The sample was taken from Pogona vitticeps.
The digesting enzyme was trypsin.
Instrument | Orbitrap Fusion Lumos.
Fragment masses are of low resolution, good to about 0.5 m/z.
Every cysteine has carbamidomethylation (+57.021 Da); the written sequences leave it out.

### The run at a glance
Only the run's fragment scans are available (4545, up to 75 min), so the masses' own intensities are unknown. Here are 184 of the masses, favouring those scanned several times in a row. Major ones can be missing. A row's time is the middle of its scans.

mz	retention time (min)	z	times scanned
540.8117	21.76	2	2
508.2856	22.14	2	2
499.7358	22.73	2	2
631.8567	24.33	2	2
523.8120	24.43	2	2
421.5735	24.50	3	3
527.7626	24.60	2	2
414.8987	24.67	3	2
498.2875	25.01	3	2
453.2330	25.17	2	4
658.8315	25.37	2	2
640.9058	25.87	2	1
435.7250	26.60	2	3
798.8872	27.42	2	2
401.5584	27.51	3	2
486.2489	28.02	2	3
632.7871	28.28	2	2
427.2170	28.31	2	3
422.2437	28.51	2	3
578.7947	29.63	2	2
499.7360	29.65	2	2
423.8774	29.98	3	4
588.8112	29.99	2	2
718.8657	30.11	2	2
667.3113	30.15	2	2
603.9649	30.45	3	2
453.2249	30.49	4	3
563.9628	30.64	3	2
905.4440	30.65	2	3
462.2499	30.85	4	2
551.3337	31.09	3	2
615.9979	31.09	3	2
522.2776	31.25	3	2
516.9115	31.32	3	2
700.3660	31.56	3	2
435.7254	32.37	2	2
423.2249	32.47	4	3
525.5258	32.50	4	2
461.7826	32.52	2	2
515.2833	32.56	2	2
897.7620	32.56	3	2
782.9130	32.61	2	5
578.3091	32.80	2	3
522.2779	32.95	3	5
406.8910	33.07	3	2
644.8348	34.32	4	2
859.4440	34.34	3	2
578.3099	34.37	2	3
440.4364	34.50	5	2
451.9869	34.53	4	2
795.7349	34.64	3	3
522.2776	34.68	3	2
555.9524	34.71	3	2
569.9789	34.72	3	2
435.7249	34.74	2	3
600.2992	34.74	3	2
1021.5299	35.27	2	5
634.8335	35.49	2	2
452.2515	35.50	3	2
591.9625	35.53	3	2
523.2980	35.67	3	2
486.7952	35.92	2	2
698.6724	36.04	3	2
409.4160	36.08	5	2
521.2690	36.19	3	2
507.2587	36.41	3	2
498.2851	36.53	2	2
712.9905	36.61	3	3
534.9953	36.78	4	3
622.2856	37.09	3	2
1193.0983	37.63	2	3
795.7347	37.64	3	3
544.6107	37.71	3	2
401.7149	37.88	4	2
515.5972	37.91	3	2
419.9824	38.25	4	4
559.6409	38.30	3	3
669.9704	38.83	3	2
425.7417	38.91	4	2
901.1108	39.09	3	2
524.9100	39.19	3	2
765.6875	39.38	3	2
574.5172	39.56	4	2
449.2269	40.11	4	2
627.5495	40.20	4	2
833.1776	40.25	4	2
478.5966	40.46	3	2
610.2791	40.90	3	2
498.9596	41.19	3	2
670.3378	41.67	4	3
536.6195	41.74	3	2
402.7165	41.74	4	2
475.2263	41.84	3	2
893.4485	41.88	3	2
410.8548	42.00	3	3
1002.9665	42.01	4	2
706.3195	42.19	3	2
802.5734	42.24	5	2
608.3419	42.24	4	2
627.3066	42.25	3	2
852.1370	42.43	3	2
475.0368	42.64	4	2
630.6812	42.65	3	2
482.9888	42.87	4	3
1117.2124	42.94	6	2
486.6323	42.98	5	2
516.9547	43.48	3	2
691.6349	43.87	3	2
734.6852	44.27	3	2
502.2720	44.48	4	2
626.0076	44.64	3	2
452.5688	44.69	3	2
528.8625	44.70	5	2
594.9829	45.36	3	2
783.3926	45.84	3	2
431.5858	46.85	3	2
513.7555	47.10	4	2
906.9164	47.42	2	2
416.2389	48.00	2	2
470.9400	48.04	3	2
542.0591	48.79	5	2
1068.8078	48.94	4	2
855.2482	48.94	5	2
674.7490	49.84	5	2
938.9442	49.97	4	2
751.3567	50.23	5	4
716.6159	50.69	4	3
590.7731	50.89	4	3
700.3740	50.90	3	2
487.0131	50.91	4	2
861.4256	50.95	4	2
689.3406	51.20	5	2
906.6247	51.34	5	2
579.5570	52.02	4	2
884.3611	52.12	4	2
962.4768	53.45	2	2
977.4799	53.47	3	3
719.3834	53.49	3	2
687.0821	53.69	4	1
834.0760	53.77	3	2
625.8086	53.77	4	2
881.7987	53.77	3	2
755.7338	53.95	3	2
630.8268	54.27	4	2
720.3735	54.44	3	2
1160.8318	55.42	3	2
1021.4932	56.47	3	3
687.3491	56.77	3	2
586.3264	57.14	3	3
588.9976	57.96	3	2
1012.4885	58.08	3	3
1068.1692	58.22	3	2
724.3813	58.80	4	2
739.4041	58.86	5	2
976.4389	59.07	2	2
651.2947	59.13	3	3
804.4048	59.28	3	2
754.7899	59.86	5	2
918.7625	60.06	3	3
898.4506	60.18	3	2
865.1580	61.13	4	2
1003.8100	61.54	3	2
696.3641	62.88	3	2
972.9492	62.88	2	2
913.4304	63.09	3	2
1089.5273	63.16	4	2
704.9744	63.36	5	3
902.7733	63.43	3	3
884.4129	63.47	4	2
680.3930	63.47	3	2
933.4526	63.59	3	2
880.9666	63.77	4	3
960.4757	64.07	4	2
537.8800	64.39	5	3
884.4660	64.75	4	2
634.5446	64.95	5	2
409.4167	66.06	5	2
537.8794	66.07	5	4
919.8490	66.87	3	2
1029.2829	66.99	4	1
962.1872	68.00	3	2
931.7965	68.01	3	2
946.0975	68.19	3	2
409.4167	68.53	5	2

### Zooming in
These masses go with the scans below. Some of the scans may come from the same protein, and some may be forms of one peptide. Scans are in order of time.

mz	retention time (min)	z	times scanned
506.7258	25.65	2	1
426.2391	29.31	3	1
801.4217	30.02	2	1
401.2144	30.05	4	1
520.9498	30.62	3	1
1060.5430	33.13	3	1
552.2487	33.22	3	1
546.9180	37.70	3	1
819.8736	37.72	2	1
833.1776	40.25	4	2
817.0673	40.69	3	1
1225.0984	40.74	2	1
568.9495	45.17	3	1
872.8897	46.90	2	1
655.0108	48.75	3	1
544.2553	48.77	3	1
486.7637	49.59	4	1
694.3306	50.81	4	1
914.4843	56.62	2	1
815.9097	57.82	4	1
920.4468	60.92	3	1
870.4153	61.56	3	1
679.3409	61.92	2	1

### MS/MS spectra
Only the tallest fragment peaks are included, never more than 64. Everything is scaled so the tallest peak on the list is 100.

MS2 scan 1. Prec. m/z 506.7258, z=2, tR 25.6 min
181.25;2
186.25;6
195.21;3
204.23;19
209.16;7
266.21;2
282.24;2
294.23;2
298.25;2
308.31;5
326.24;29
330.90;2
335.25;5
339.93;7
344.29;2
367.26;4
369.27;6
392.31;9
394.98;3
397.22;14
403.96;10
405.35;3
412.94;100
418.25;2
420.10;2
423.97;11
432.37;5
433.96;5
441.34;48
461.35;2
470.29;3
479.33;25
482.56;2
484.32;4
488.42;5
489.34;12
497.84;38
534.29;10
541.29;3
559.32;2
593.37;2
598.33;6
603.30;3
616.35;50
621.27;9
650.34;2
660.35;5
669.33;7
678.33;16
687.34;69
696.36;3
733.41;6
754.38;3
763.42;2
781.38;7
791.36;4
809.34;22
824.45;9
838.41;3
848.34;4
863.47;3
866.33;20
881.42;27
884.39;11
Peak labels:
204.23,y(2) +GK
335.25,y(3) +M
392.31,y(4) +G
479.33,y(5) +S
616.35,y(6) +H
687.34,y(7) +A
824.45,y(8) +H
412.94,y(8)²⁺
881.42,y(9) +G
441.34,y(9)²⁺
326.24,b(3) +MGH
397.22,b(4) +A
534.29,b(5) +H
621.27,b(6) +S
678.33,b(7) +G
809.34,b(8) +M
866.33,b(9) +G
186.25,y(2)-H2O
461.35,y(5)-H2O
598.33,y(6)-H2O
669.33,y(7)-H2O
403.96,y(8)-H2O²⁺
863.47,y(9)-H2O
603.30,b(6)-H2O
660.35,b(7)-H2O
791.36,b(8)-H2O
848.34,b(9)-H2O
298.25,a(3)
369.27,a(4)
650.34,a(7)
781.38,a(8)
838.41,a(9)
497.84,p-H2O²⁺
Best candidate: MGHAHSGMGK (confidence 0.99)
Protein: Synapsin-1 (SYN1, A0A6J0TY68)

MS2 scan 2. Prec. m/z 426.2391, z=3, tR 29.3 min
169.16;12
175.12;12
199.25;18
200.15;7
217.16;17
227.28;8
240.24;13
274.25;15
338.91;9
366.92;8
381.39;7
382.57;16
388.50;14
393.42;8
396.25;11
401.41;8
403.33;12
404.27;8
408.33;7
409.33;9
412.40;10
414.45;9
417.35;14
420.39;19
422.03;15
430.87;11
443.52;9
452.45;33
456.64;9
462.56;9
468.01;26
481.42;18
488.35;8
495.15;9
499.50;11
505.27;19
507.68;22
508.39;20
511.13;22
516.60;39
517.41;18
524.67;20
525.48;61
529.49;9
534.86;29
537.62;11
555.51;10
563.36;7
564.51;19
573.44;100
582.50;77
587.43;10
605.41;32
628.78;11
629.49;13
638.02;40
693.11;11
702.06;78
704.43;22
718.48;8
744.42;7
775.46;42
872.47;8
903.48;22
Peak labels:
175.12,y(1) +R
605.41,y(5)
704.43,y(6) +V
775.46,y(7) +A
388.50,y(7)²⁺
903.48,y(8) +K
452.45,y(8)²⁺
516.60,y(9)²⁺ +E
582.50,y(10)²⁺ +M
573.44,b(5)
227.28,b(2)-H2O
217.16,a(2)
420.39,p-H2O³⁺
Best candidate: IMEKAVSNKTR (confidence 0.99)
Protein: Multifunctional fusion protein (SNAP25, A0A6J0UT97)

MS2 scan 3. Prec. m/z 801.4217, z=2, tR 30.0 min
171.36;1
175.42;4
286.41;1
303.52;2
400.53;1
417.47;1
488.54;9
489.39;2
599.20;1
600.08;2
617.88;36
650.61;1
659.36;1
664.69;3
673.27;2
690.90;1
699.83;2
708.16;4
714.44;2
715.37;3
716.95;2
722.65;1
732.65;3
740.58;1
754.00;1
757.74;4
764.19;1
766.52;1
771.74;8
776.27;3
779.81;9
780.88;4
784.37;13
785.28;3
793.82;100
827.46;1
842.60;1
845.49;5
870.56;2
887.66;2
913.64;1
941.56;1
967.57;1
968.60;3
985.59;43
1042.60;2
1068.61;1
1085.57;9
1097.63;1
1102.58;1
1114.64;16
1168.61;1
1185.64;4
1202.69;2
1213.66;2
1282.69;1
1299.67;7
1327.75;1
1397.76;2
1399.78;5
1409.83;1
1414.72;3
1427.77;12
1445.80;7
Peak labels:
488.54,y(4)
845.49,y(7) +IDE
870.56,b(8)
985.59,b(9) +D
1114.64,b(10) +E
1185.64,b(11) +A
1299.67,b(12) +N
1427.77,b(13) +Q
715.37,y(6)-NH3
1085.57,y(9)-NH3
1414.72,y(12)-NH3
968.60,b(9)-NH3
1399.78,a(13)
489.39,y(4) M+1
Best candidate: AVSNKTRIDEANQR (confidence 0.99)
Protein: Multifunctional fusion protein (SNAP25, A0A6J0UT97)

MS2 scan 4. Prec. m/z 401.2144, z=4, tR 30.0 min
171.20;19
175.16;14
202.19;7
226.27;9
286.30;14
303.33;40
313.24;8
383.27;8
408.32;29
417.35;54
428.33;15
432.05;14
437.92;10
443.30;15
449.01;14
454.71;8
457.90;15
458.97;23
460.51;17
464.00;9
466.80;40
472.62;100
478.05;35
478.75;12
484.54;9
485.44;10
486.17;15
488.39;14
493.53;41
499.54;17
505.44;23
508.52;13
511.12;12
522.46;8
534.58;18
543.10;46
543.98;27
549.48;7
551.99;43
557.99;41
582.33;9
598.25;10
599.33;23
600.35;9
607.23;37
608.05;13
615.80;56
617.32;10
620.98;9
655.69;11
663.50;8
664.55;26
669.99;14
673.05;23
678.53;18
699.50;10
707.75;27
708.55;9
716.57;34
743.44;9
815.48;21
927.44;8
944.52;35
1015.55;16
Peak labels:
175.16,y(1) +R
303.33,y(2) +Q
417.35,y(3) +N
488.39,y(4) +A
617.32,y(5) +E
551.99,y(9)²⁺
615.80,y(10)²⁺ +K
673.05,y(11)²⁺ +N
716.57,y(12)²⁺ +S
478.05,y(12)³⁺
171.20,b(2) +AV
493.53,b(9)²⁺
557.99,b(10)²⁺ +E
286.30,y(2)-NH3
599.33,y(5)-H2O
484.54,b(9)-H2O²⁺
600.35,y(5)-H2O M+1
Best candidate: AVSNKTRIDEANQR (confidence 0.99)
Protein: Multifunctional fusion protein (SNAP25, A0A6J0UT97)

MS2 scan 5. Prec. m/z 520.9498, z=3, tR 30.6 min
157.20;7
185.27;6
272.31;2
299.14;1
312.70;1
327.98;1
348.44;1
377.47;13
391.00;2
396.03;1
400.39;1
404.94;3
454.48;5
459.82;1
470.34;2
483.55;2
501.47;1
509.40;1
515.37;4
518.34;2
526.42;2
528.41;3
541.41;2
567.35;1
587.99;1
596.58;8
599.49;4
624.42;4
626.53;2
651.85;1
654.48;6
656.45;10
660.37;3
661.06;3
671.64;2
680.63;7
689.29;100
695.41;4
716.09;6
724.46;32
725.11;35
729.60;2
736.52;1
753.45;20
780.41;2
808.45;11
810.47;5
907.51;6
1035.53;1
Peak labels:
528.41,y(4)
599.49,y(5) +A
656.45,y(6) +G
753.45,y(7) +P
377.47,y(7)²⁺
810.47,y(8) +G
907.51,y(9) +P
454.48,y(9)²⁺
518.34,y(10)²⁺ +Q
596.58,y(11)²⁺ +R
660.37,y(12)²⁺ +Q
689.29,y(13)²⁺ +G
724.46,y(14)²⁺ +A
185.27,b(2) +LA
654.48,b(6)
808.45,b(8) +PG
404.94,b(8)²⁺
515.37,p-H2O³⁺
Best candidate: LAGQRQPGPGAQQPR (confidence 0.99)
Protein: Synapsin-1 (SYN1, A0A6J0TY68)

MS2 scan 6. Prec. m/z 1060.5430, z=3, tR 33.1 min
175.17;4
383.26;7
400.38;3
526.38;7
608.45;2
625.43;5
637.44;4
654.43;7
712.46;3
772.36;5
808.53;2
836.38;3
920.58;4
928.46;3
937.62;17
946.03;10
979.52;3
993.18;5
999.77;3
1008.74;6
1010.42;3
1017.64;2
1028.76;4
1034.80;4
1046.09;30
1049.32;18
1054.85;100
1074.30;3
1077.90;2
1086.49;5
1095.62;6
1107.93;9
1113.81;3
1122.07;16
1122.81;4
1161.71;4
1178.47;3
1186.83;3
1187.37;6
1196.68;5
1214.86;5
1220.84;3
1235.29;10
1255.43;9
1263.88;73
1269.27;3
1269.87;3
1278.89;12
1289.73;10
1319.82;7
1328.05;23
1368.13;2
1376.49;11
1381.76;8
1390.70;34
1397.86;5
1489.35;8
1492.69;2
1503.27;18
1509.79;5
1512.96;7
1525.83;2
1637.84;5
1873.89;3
Relative to scan 5, this peptide measures about 1618.78 Da heavier. Shared peaks include that scan's b(6) and b(8). Shifted by that mass, divided by the ion's charge: that scan's y(7)²⁺ to 1186.83 (y(22)²⁺ here), y(9)²⁺ to 1263.88 (y(24)²⁺ here), y(10)²⁺ to 1328.05 (y(25)²⁺ here).
Peak labels:
175.17,y(1) +R
400.38,y(3) +PQ
625.43,y(5) +PQ
712.46,y(6) +S
937.62,y(8) +PQ
1008.74,y(9) +A
1095.62,y(10) +S
1196.68,y(11) +T
1381.76,y(13) +GQ
1509.79,y(14) +Q
1637.84,y(15) +Q
946.03,y(17)²⁺ +PR
1074.30,y(19)²⁺ +QQ
1186.83,y(22)²⁺ +PGA
1263.88,y(24)²⁺ +PG
1328.05,y(25)²⁺ +Q
526.38,b(5)
654.43,b(6) +Q
808.53,b(8) +PG
1161.71,b(12)
1289.73,b(13) +Q
928.46,b(18)²⁺
1122.07,b(22)²⁺
1390.70,b(27)²⁺
1503.27,b(29)²⁺ +PQ
383.26,y(3)-NH3
608.45,y(5)-NH3
1492.69,y(14)-NH3
1255.43,y(24)-NH3²⁺
1489.35,y(28)-H2O²⁺
637.44,b(6)-NH3
1269.27,b(25)-H2O²⁺
1054.85,p-H2O³⁺
Best candidate: LAGQRQPGPGAQQPRQQGQTSAPQSPQPQR (confidence 0.99)
Protein: Synapsin-1 (SYN1, A0A6J0TY68)

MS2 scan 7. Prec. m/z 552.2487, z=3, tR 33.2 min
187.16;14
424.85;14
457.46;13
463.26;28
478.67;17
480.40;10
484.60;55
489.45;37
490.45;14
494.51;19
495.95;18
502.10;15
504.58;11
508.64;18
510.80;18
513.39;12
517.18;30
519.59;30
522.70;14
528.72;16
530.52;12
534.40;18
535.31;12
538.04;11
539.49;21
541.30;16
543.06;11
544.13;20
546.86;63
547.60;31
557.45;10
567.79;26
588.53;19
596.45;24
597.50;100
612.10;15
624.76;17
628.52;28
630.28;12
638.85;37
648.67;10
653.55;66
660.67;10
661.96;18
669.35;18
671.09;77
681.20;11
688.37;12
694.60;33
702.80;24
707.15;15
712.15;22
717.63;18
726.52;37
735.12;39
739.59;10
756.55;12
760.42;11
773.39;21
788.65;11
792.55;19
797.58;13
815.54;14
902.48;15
Peak labels:
424.85,y(7)²⁺
489.45,y(8)²⁺ +E
546.86,y(9)²⁺ +D
597.50,y(10)²⁺ +T
671.09,y(11)²⁺ +M(ox)
735.12,y(12)²⁺ +Q
792.55,y(13)²⁺ +D
187.16,b(2) +AD
Best candidate: ADQM(ox)TDESLESTRR (confidence 0.99)
Protein: Multifunctional fusion protein (SNAP25, A0A6J0UT97)

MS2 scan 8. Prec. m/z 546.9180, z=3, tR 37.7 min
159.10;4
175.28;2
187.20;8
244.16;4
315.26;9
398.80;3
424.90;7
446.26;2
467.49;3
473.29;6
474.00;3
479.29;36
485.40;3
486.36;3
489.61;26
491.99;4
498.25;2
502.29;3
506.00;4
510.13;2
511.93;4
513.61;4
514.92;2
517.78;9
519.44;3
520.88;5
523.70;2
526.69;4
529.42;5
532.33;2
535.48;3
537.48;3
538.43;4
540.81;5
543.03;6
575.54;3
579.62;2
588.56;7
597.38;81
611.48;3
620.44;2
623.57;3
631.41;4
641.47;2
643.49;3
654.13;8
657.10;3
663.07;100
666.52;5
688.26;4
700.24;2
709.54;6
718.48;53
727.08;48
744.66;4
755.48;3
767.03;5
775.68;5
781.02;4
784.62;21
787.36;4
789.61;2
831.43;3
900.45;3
Compared with scan 7, the neutral mass is about 15.99 Da lighter. Recurring here: scan 7's b(2), y(8)²⁺ and y(10)²⁺. Moved by the same mass, divided by the ion's charge: that scan's y(11)²⁺ to 663.07, y(12)²⁺ to 727.08, y(13)²⁺ to 784.62.
Peak labels:
519.44,y(4)
489.61,y(8)²⁺
597.38,y(10)²⁺ +TD
663.07,y(11)²⁺ +M
727.08,y(12)²⁺ +Q
784.62,y(13)²⁺ +D
187.20,b(2) +AD
315.26,b(3) +Q
446.26,b(4) +M
159.10,a(2)
Best candidate: ADQMTDESLESTRR (confidence 0.99)
Protein: Multifunctional fusion protein (SNAP25, A0A6J0UT97)

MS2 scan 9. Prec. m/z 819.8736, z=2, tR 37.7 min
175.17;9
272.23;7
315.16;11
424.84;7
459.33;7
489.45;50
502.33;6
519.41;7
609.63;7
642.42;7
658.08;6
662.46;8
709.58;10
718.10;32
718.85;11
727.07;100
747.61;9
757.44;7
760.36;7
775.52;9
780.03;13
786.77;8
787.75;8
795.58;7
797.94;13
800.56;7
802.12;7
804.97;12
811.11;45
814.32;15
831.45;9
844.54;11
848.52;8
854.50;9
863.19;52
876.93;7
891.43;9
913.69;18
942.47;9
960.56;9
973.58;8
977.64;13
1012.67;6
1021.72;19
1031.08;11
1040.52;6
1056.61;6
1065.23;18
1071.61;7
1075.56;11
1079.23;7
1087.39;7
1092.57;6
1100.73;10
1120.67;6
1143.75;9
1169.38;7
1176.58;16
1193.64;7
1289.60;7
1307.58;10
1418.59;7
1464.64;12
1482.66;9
Same neutral mass as scan 8, in a different charge state and at about the same time. The peaks in common include scan 8's b(3), y(4), y(8)²⁺ and y(12)²⁺.
Peak labels:
175.17,y(1) +R
519.41,y(4) +STR
848.52,y(7) +SLE
424.84,y(7)²⁺
977.64,y(8) +E
489.45,y(8)²⁺
1193.64,y(10) +TD
727.07,y(12)²⁺ +QM
315.16,b(3) +ADQ
662.46,b(6) +MTD
1120.67,b(10)
1464.64,b(13) +STR
502.33,y(4)-NH3
831.45,y(7)-NH3
960.56,y(8)-NH3
1075.56,y(9)-NH3
1176.58,y(10)-NH3
1307.58,y(11)-NH3
718.10,y(12)-H2O²⁺
775.52,y(13)-H2O²⁺
973.58,b(9)-H2O
811.11,p-H2O²⁺
Best candidate: ADQMTDESLESTRR (confidence 0.99)
Protein: Multifunctional fusion protein (SNAP25, A0A6J0UT97)

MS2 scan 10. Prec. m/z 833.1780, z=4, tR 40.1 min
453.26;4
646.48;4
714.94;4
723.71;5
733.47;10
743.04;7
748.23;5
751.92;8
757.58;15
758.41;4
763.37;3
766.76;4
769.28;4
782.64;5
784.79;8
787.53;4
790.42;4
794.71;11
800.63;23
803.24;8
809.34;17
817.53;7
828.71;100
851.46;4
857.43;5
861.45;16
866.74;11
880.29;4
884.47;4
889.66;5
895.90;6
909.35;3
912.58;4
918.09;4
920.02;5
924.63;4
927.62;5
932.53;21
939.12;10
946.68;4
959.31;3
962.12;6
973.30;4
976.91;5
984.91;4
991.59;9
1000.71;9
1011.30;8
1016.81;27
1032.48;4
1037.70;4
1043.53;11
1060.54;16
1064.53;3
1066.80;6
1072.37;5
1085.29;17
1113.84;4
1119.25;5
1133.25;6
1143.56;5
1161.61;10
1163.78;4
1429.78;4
Peak labels:
646.48,y(6)
733.47,y(7) +S
861.45,y(8) +Q
932.53,y(9) +A
1060.54,y(10) +Q
1161.61,y(11) +T
1133.25,y(22)²⁺
1000.71,y(29)³⁺
1016.81,b(20)²⁺
1085.29,b(21)²⁺ +H
757.58,b(22)³⁺ +T
866.74,b(25)³⁺ +QAQ
1143.56,y(11)-H2O
851.46,b(8)-H2O
1043.53,y(10)-NH3 or y(30)³⁺
828.71,p-H2O⁴⁺
Best candidate: MAQAIPRTPVPSPVRSASGQHTQAQSAQSGQR (confidence 0.98)
Protein: Synapsin-1 (SYN1, A0A6J0TY68)

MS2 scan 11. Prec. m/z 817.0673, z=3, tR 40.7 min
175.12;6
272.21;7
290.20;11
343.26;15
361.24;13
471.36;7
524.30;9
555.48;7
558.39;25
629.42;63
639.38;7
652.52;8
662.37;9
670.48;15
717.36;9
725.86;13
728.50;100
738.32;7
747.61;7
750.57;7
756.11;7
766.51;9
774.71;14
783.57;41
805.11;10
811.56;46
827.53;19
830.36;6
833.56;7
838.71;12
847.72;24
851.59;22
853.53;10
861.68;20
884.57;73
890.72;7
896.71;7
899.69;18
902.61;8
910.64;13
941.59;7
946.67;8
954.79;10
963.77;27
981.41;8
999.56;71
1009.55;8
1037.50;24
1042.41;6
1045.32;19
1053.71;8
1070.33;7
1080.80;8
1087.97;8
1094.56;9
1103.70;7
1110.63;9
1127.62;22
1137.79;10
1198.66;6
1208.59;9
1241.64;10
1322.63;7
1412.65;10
Peak labels:
343.26,y(3) +PAR
471.36,y(4) +Q
558.39,y(5) +S
629.42,y(6) +A
728.50,y(7) +V
827.53,y(8) +V
884.57,y(9) +G
999.56,y(10) +D
1127.62,y(11) +Q
1241.64,y(12) +N
1412.65,y(14) +GN
899.69,y(17)²⁺ +KAW
963.77,y(18)²⁺ +K
1080.80,y(20)²⁺ +AY
290.20,b(3) +SSD
361.24,b(4) +A
524.30,b(5) +Y
652.52,b(6) +K
851.59,b(8) +KA
1037.50,b(9) +W
1094.56,b(10) +G
1208.59,b(11) +N
1322.63,b(12) +N
725.86,b(13)²⁺ +Q
783.57,b(14)²⁺ +D
861.68,b(16)²⁺ +GV
946.67,b(18)²⁺ +VA
1110.63,y(11)-NH3
555.48,y(11)-H2O²⁺
890.72,y(17)-H2O²⁺
954.79,y(18)-H2O²⁺
272.21,b(3)-H2O
833.56,b(8)-H2O
1009.55,a(9)
1045.32,y(19)²⁺ or b(20)-H2O²⁺
Best candidate: SSDAYKKAWGNNQDGVVASQPAR (confidence 0.99)
Protein: Multifunctional fusion protein (SNAP25, A0A6J0UT97)

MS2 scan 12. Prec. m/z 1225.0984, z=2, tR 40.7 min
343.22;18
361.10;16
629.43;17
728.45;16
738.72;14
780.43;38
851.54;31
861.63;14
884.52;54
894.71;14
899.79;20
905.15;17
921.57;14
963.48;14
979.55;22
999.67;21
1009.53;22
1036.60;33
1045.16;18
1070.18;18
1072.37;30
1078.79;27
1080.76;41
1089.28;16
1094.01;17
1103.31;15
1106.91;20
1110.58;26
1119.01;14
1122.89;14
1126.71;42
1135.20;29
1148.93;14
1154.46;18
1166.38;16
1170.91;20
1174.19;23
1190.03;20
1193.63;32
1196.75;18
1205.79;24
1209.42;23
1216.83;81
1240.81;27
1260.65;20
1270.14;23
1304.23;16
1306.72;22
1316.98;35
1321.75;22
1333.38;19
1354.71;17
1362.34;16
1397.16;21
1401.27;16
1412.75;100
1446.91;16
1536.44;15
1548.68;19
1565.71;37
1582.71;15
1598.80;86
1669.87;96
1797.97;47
Same neutral mass as scan 11, in a different charge state and at about the same time. Shared peaks include scan 11's y(6), y(7), y(9), y(10), y(14), y(17)²⁺, y(18)²⁺ and y(20)²⁺.
Peak labels:
343.22,y(3) +PAR
629.43,y(6) +ASQ
728.45,y(7) +V
884.52,y(9) +GV
999.67,y(10) +D
1412.75,y(14)
1598.80,y(15) +W
1669.87,y(16) +A
1797.97,y(17) +K
899.79,y(17)²⁺
963.48,y(18)²⁺ +K
1080.76,y(20)²⁺ +AY
361.10,b(4)
780.43,b(7) +YKK
851.54,b(8) +A
1565.71,b(14)
861.63,b(16)²⁺ +GV
1110.58,y(11)-NH3
1548.68,b(14)-NH3
1009.53,a(9)
1045.16,y(19)²⁺ or b(20)-H2O²⁺
Best candidate: SSDAYKKAWGNNQDGVVASQPAR (confidence 0.99)
Protein: Multifunctional fusion protein (SNAP25, A0A6J0UT97)

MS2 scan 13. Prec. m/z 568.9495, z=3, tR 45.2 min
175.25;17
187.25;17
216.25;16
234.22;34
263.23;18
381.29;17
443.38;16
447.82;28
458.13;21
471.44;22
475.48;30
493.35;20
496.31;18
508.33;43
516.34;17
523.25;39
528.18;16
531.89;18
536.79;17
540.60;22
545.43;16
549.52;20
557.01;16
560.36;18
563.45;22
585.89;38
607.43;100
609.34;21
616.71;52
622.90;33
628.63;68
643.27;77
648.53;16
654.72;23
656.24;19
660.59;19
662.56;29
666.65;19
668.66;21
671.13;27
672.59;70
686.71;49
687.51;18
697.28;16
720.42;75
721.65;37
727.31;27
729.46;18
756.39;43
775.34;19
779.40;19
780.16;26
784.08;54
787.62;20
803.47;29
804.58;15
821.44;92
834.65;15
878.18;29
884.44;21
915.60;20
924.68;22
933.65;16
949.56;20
Peak labels:
234.22,y(2) +SK
508.33,y(4) +CN
607.43,y(5) +V
720.42,y(6) +I
821.44,y(7) +T
949.56,y(8) +K
475.48,y(8)²⁺
531.89,y(9)²⁺ +I
686.71,y(12)²⁺ +HGD
779.40,y(14)²⁺ +DA
263.23,b(2) +FD
528.18,b(5) +AHG
643.27,b(6) +D
756.39,b(7) +I
884.44,b(8) +K
493.35,b(9)²⁺ +T
780.16,b(14)²⁺
Best candidate: FDAHGDIKTIVCNSK (confidence 0.99)
Protein: Galectin (LGALS1, A0A6J0T442)

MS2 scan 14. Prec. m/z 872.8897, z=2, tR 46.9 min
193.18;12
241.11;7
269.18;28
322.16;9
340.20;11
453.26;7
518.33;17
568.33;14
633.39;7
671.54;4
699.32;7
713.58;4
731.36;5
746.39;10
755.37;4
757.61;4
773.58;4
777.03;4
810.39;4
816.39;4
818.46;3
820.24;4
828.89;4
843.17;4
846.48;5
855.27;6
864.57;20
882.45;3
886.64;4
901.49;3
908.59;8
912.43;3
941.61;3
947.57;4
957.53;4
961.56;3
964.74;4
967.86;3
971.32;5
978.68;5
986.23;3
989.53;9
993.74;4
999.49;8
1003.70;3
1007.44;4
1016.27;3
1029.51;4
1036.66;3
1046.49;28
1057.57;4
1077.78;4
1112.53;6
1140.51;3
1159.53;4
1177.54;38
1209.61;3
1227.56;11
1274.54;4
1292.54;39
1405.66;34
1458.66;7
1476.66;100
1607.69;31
Peak labels:
518.33,y(4)
633.39,y(5) +D
746.39,y(6) +I
989.53,y(8) +NE
1046.49,y(9) +G
1177.54,y(10) +M
1292.54,y(11) +D
1405.66,y(12) +L
1476.66,y(13) +A
1607.69,y(14) +M
269.18,b(2) +HM
340.20,b(3) +A
453.26,b(4) +L
568.33,b(5) +D
699.32,b(6) +M
999.49,b(9) +GNE
1112.53,b(10) +I
1227.56,b(11) +D
1029.51,y(9)-NH3
1159.53,y(10)-H2O
1274.54,y(11)-H2O
1458.66,y(13)-H2O
322.16,b(3)-H2O
1209.61,b(11)-H2O
241.11,a(2)
Best candidate: HMALDMGNEIDTQNR (confidence 0.99)
Protein: Multifunctional fusion protein (SNAP25, A0A6J0UT97)

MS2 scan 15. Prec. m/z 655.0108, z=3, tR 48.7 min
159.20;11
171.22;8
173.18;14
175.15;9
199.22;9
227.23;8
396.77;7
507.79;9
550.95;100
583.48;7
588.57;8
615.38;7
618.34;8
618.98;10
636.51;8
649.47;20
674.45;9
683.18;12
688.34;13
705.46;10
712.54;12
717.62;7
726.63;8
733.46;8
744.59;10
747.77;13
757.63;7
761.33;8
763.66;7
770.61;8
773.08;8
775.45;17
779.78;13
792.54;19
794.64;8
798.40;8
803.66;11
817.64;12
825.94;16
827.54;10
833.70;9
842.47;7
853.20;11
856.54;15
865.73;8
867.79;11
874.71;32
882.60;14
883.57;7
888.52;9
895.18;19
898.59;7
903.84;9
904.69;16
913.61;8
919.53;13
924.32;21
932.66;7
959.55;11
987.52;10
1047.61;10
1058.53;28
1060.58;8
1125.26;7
Peak labels:
175.15,y(1) +R
705.46,y(6)
792.54,y(7) +S
396.77,y(7)²⁺
618.34,y(11)²⁺
683.18,y(12)²⁺ +E
761.33,y(13)²⁺ +R
507.79,y(13)³⁺
550.95,y(14)³⁺ +E
932.66,y(16)²⁺ +VD
199.22,b(2) +VV
856.54,b(7)
987.52,b(8) +M
1058.53,b(9) +A
895.18,b(16)²⁺
775.45,y(7)-NH3
171.22,a(2)
Best candidate: VVDEREQMAISGGFIRR (confidence 0.99)
Protein: Multifunctional fusion protein (SNAP25, A0A6J0UT97)

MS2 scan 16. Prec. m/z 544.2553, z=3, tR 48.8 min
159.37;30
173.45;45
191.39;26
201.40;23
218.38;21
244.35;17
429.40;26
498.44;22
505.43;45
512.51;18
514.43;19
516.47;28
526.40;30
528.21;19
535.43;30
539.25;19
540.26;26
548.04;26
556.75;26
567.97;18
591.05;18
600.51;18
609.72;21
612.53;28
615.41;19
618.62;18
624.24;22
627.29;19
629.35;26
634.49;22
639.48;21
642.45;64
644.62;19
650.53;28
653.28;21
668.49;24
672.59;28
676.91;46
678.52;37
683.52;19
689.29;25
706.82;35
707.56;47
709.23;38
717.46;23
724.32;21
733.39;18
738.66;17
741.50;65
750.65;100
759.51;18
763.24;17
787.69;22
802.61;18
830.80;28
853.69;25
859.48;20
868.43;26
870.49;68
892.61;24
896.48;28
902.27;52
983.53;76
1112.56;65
Peak labels:
218.38,y(2) +AK
505.43,y(5) +GTE
642.45,y(6) +H
741.50,y(7) +V
870.49,y(8) +E
983.53,y(9) +L
1112.56,y(10) +E
556.75,y(10)²⁺
678.52,y(12)²⁺ +GW
706.82,y(13)²⁺ +G
750.65,y(14)²⁺ +S
Best candidate: MSGGWELEVHGTEAK (confidence 0.99)
Protein: Complement component 1 Q subcomponent-binding protein, mitochondrial (C1QBP, A0A6J0T656)

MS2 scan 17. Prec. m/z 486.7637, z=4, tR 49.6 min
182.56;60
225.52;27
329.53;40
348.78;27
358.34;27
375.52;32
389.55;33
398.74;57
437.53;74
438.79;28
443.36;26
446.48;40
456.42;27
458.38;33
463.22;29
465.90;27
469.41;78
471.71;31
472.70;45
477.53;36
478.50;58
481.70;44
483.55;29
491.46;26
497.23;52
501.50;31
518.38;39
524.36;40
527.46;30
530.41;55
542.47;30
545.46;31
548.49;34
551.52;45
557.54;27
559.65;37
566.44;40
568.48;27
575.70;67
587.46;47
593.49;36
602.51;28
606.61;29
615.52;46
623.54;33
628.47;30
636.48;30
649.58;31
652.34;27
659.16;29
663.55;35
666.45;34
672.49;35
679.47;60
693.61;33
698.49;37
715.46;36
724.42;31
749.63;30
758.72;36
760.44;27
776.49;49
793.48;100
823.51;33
Peak labels:
628.47,y(5)
715.46,y(6) +S
566.44,b(5)
679.47,b(6) +L
793.48,b(7) +N
551.52,b(11)²⁺
615.52,b(12)²⁺ +K
659.16,b(13)²⁺ +S
542.47,b(11)-H2O²⁺
606.61,b(12)-H2O²⁺
Best candidate: SHNKVLNPPGGKSSIVFY (confidence 0.99)
Protein: Jupiter microtubule associated homolog 2 (JPT2, A0A6J0VB82)

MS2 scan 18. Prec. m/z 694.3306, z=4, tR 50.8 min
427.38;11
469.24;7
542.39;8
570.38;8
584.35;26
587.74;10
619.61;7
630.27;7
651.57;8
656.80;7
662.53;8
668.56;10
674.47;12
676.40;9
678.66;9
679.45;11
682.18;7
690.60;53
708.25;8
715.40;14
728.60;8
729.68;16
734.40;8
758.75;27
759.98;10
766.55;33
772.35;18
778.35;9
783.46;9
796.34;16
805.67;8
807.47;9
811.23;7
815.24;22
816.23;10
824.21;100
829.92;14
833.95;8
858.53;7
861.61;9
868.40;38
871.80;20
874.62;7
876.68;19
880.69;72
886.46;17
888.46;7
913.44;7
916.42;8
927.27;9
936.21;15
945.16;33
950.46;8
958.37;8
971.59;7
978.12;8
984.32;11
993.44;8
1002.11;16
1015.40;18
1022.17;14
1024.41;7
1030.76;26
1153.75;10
Peak labels:
676.40,y(5)
766.55,y(12)²⁺
824.21,y(13)²⁺ +D
880.69,y(14)²⁺ +I
945.16,y(15)²⁺ +E
1002.11,y(16)²⁺ +N
1030.76,y(17)²⁺ +G
1153.75,y(19)²⁺ +DM
807.47,y(20)³⁺ +L
469.24,b(4)
584.35,b(5) +D
715.40,b(6) +M
772.35,b(7) +G
886.46,b(8) +N
1015.40,b(9) +E
868.40,b(8)-H2O
858.53,a(8)
936.21,b(16)²⁺ or y(15)-H2O²⁺
Best candidate: HM(ox)ALDMGNEIDTQNRQIDRIMEK (confidence 0.95)
Protein: Multifunctional fusion protein (SNAP25, A0A6J0UT97)

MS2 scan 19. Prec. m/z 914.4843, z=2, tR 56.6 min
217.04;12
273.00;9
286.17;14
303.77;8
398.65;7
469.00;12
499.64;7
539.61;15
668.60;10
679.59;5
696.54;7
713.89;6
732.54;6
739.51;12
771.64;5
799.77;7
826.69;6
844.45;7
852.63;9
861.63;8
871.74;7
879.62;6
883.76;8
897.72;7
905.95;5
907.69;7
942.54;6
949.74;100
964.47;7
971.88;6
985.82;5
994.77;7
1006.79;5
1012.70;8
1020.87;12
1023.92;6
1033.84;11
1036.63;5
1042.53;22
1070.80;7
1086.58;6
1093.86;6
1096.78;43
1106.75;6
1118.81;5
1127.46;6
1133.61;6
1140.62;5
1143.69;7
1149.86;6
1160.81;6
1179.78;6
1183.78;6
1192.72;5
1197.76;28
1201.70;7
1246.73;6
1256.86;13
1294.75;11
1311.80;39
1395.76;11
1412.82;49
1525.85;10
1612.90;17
Peak labels:
539.61,y(5)
668.60,y(6) +E
739.51,y(7) +A
852.63,y(8) +L
949.74,y(9) +P
1096.78,y(10) +F
1197.76,y(11) +T
1311.80,y(12) +N
1412.82,y(13) +T
1525.85,y(14) +L
1612.90,y(15) +S
732.54,b(7)
879.62,b(8) +F
1160.81,b(11) +PLA
1179.78,y(11)-H2O
1294.75,y(12)-NH3
1395.76,y(13)-NH3
286.17,b(3)-NH3
861.63,b(8)-H2O
1143.69,b(11)-NH3
Best candidate: SQSLTNTFPLAEAPVPR (confidence 0.99)
Protein: Synapsin-1 (SYN1, A0A6J0TY68)

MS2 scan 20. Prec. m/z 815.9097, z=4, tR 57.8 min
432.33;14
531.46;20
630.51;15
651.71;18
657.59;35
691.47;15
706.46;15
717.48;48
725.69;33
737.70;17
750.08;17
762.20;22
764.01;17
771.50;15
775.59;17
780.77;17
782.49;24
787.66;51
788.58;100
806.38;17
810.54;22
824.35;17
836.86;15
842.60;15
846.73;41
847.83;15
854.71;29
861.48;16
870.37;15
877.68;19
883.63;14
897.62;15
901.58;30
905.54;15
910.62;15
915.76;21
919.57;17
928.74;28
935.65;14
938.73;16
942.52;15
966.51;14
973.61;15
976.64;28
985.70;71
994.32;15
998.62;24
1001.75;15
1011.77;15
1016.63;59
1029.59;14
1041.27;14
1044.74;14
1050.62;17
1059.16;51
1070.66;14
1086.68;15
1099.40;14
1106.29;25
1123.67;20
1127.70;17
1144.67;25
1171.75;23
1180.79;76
Peak labels:
432.33,y(4)
531.46,y(5) +V
630.51,y(6) +V
717.48,y(7) +S
788.58,y(8) +A
901.58,y(9) +I
1016.63,y(10) +D
1144.67,y(11) +Q
725.69,b(14)²⁺
782.49,b(15)²⁺ +N
846.73,b(16)²⁺ +Q
985.70,b(18)²⁺ +YD
657.59,b(18)³⁺
1059.16,b(19)²⁺ +F
1180.79,b(21)²⁺ +QD
787.66,b(21)³⁺
771.50,y(8)-NH3
883.63,y(9)-H2O
998.62,y(10)-H2O
1127.70,y(11)-NH3
966.51,a(10)
Best candidate: MGHAHSGMGKVKVENQYDFQDIASVVALTK (confidence 0.90)
Protein: Synapsin-1 (SYN1, A0A6J0TY68)

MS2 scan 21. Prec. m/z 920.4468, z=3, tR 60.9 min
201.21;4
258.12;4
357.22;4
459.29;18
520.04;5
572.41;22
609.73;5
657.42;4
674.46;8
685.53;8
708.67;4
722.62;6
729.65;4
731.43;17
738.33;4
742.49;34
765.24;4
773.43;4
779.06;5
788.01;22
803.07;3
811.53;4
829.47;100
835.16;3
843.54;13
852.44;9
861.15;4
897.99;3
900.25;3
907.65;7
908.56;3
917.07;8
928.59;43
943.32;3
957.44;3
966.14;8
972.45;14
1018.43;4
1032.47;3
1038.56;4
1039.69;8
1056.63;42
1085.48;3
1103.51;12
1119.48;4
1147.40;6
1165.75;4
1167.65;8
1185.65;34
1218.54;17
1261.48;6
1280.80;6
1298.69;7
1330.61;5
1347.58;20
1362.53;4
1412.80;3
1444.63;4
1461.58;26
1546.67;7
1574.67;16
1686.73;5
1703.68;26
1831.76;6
Peak labels:
459.29,y(4)
572.41,y(5) +I
685.53,y(6) +I
742.49,y(7) +G
829.47,y(8) +S
928.59,y(9) +V
1056.63,y(10) +Q
1185.65,y(11) +E
1298.69,y(12) +L
1412.80,y(13) +N
1165.75,y(21)²⁺
201.21,b(2) +VT
657.42,b(6)
972.45,b(9) +EGE
1103.51,b(10) +M
1218.54,b(11) +D
609.73,b(11)²⁺
1347.58,b(12) +E
674.46,b(12)²⁺
1461.58,b(13) +N
731.43,b(13)²⁺
1574.67,b(14) +L
788.01,b(14)²⁺
1703.68,b(15) +E
852.44,b(15)²⁺
1831.76,b(16) +Q
966.14,b(17)²⁺ +V
811.53,y(8)-H2O
1039.69,y(10)-NH3
1167.65,y(11)-H2O
1280.80,y(12)-H2O
1444.63,b(13)-NH3
1686.73,b(15)-NH3
843.54,b(15)-H2O²⁺ or b(8)
Best candidate: VTNDAREGEMDENLEQVSGIIGNLR (confidence 0.99)
Protein: Multifunctional fusion protein (SNAP25, A0A6J0UT97)

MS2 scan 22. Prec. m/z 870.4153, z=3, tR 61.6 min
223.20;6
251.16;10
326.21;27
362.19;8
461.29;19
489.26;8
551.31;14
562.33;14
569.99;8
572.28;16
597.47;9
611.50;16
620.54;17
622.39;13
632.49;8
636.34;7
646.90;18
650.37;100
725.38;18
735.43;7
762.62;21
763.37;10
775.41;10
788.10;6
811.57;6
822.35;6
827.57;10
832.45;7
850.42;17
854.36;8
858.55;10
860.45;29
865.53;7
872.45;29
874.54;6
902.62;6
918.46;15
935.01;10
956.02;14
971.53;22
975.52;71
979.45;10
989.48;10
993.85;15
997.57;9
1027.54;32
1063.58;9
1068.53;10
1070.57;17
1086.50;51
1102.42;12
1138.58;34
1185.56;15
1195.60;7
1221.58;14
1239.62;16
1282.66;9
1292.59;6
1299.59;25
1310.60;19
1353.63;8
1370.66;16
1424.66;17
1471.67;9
Peak labels:
461.29,y(4)
562.33,y(5) +T
725.38,y(6) +Y
872.45,y(7) +F
971.53,y(8) +V
1086.50,y(9) +D
1185.56,y(10) +V
1299.59,y(11) +N
1370.66,y(12) +A
1471.67,y(13) +T
251.16,b(2) +HI
551.31,b(5) +GQD
860.45,b(8) +VPL
975.52,b(9) +D
1138.58,b(10) +Y
569.99,b(10)²⁺
1239.62,b(11) +T
620.54,b(11)²⁺
1310.60,b(12) +A
1424.66,b(13) +N
762.62,b(14)²⁺ +V
854.36,y(7)-H2O
1068.53,y(9)-H2O
1353.63,y(12)-NH3
1221.58,b(11)-H2O
611.50,b(11)-H2O²⁺
1292.59,b(12)-H2O
646.90,b(12)-H2O²⁺
223.20,a(2)
622.39,a(6)
832.45,a(8)
650.37,b(6) or y(11)²⁺
Best candidate: HIGQDVPLDYTANVDVFYTHSFA (confidence 0.99)
Protein: N-acetyl-D-glucosamine kinase (NAGK, A0ABM5GKV0)

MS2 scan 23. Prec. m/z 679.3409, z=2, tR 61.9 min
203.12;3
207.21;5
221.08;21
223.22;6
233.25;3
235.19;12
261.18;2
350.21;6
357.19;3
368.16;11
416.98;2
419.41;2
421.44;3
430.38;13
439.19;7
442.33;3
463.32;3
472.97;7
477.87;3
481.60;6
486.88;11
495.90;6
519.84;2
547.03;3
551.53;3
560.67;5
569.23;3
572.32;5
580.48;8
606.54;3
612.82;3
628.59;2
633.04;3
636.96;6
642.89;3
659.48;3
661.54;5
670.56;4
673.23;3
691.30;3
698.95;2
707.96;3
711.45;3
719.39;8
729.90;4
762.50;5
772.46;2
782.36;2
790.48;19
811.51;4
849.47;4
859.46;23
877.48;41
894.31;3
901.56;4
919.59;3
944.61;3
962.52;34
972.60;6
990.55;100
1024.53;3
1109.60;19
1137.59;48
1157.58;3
Peak labels:
221.08,y(2) +SD
368.16,y(3) +F
1157.58,y(10)
357.19,b(3) +SLR
572.32,b(5) +QS
719.39,b(6) +F
790.48,b(7) +A
877.48,b(8) +S
990.55,b(9) +L
1137.59,b(10) +F
203.12,y(2)-H2O
350.21,y(3)-H2O
463.32,y(4)-H2O
772.46,b(7)-H2O
859.46,b(8)-H2O
430.38,b(8)-H2O²⁺
972.60,b(9)-H2O
486.88,b(9)-H2O²⁺
849.47,a(8)
962.52,a(9)
1109.60,a(10)
Best candidate: SLRQSFASLFSD (confidence 0.99)
Protein: Synapsin-1 (SYN1, A0A6J0TY68)

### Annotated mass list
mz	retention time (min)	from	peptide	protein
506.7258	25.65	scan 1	MGHAHSGMGK	SYN1
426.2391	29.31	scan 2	IMEKAVSNKTR	SNAP25
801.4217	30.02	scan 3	AVSNKTRIDEANQR	SNAP25
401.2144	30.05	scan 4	AVSNKTRIDEANQR	SNAP25
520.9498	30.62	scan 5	LAGQRQPGPGAQQPR	SYN1
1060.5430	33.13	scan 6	LAGQRQPGPGAQQPRQQGQTSAPQSPQPQR	SYN1
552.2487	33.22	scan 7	ADQM(ox)TDESLESTRR	SNAP25
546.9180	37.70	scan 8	ADQMTDESLESTRR	SNAP25
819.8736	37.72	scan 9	ADQMTDESLESTRR	SNAP25
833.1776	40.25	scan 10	MAQAIPRTPVPSPVRSASGQHTQAQSAQSGQR	SYN1
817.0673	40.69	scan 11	SSDAYKKAWGNNQDGVVASQPAR	SNAP25
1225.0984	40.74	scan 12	SSDAYKKAWGNNQDGVVASQPAR	SNAP25
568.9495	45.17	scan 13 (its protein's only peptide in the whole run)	FDAHGDIKTIVCNSK	LGALS1 (rests on one peptide)
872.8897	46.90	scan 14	HMALDMGNEIDTQNR	SNAP25
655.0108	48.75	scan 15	VVDEREQMAISGGFIRR	SNAP25
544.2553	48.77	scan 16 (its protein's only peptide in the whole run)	MSGGWELEVHGTEAK	C1QBP (rests on one peptide)
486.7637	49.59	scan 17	SHNKVLNPPGGKSSIVFY	JPT2
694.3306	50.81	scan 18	HM(ox)ALDMGNEIDTQNRQIDRIMEK	SNAP25
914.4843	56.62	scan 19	SQSLTNTFPLAEAPVPR	SYN1
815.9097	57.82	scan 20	MGHAHSGMGKVKVENQYDFQDIASVVALTK	SYN1
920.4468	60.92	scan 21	VTNDAREGEMDENLEQVSGIIGNLR	SNAP25
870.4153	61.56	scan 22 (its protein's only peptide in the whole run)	HIGQDVPLDYTANVDVFYTHSFA	NAGK (rests on one peptide)
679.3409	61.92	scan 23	SLRQSFASLFSD	SYN1

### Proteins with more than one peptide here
- Scans 1, 5, 6, 10, 19, 20 and 23: 7 peptides of Synapsin-1 (SYN1, A0A6J0TY68). These scans cover residues 272-301, 416-447, 518-547, 688-704 and 719-730 of its 730 residues.
- Scans 2, 3, 4, 7, 8, 9, 11, 12, 14, 15, 18 and 21: 8 peptides of Multifunctional fusion protein (SNAP25, A0A6J0UT97). These scans cover residues 18-31 and 97-198 of its 206 residues.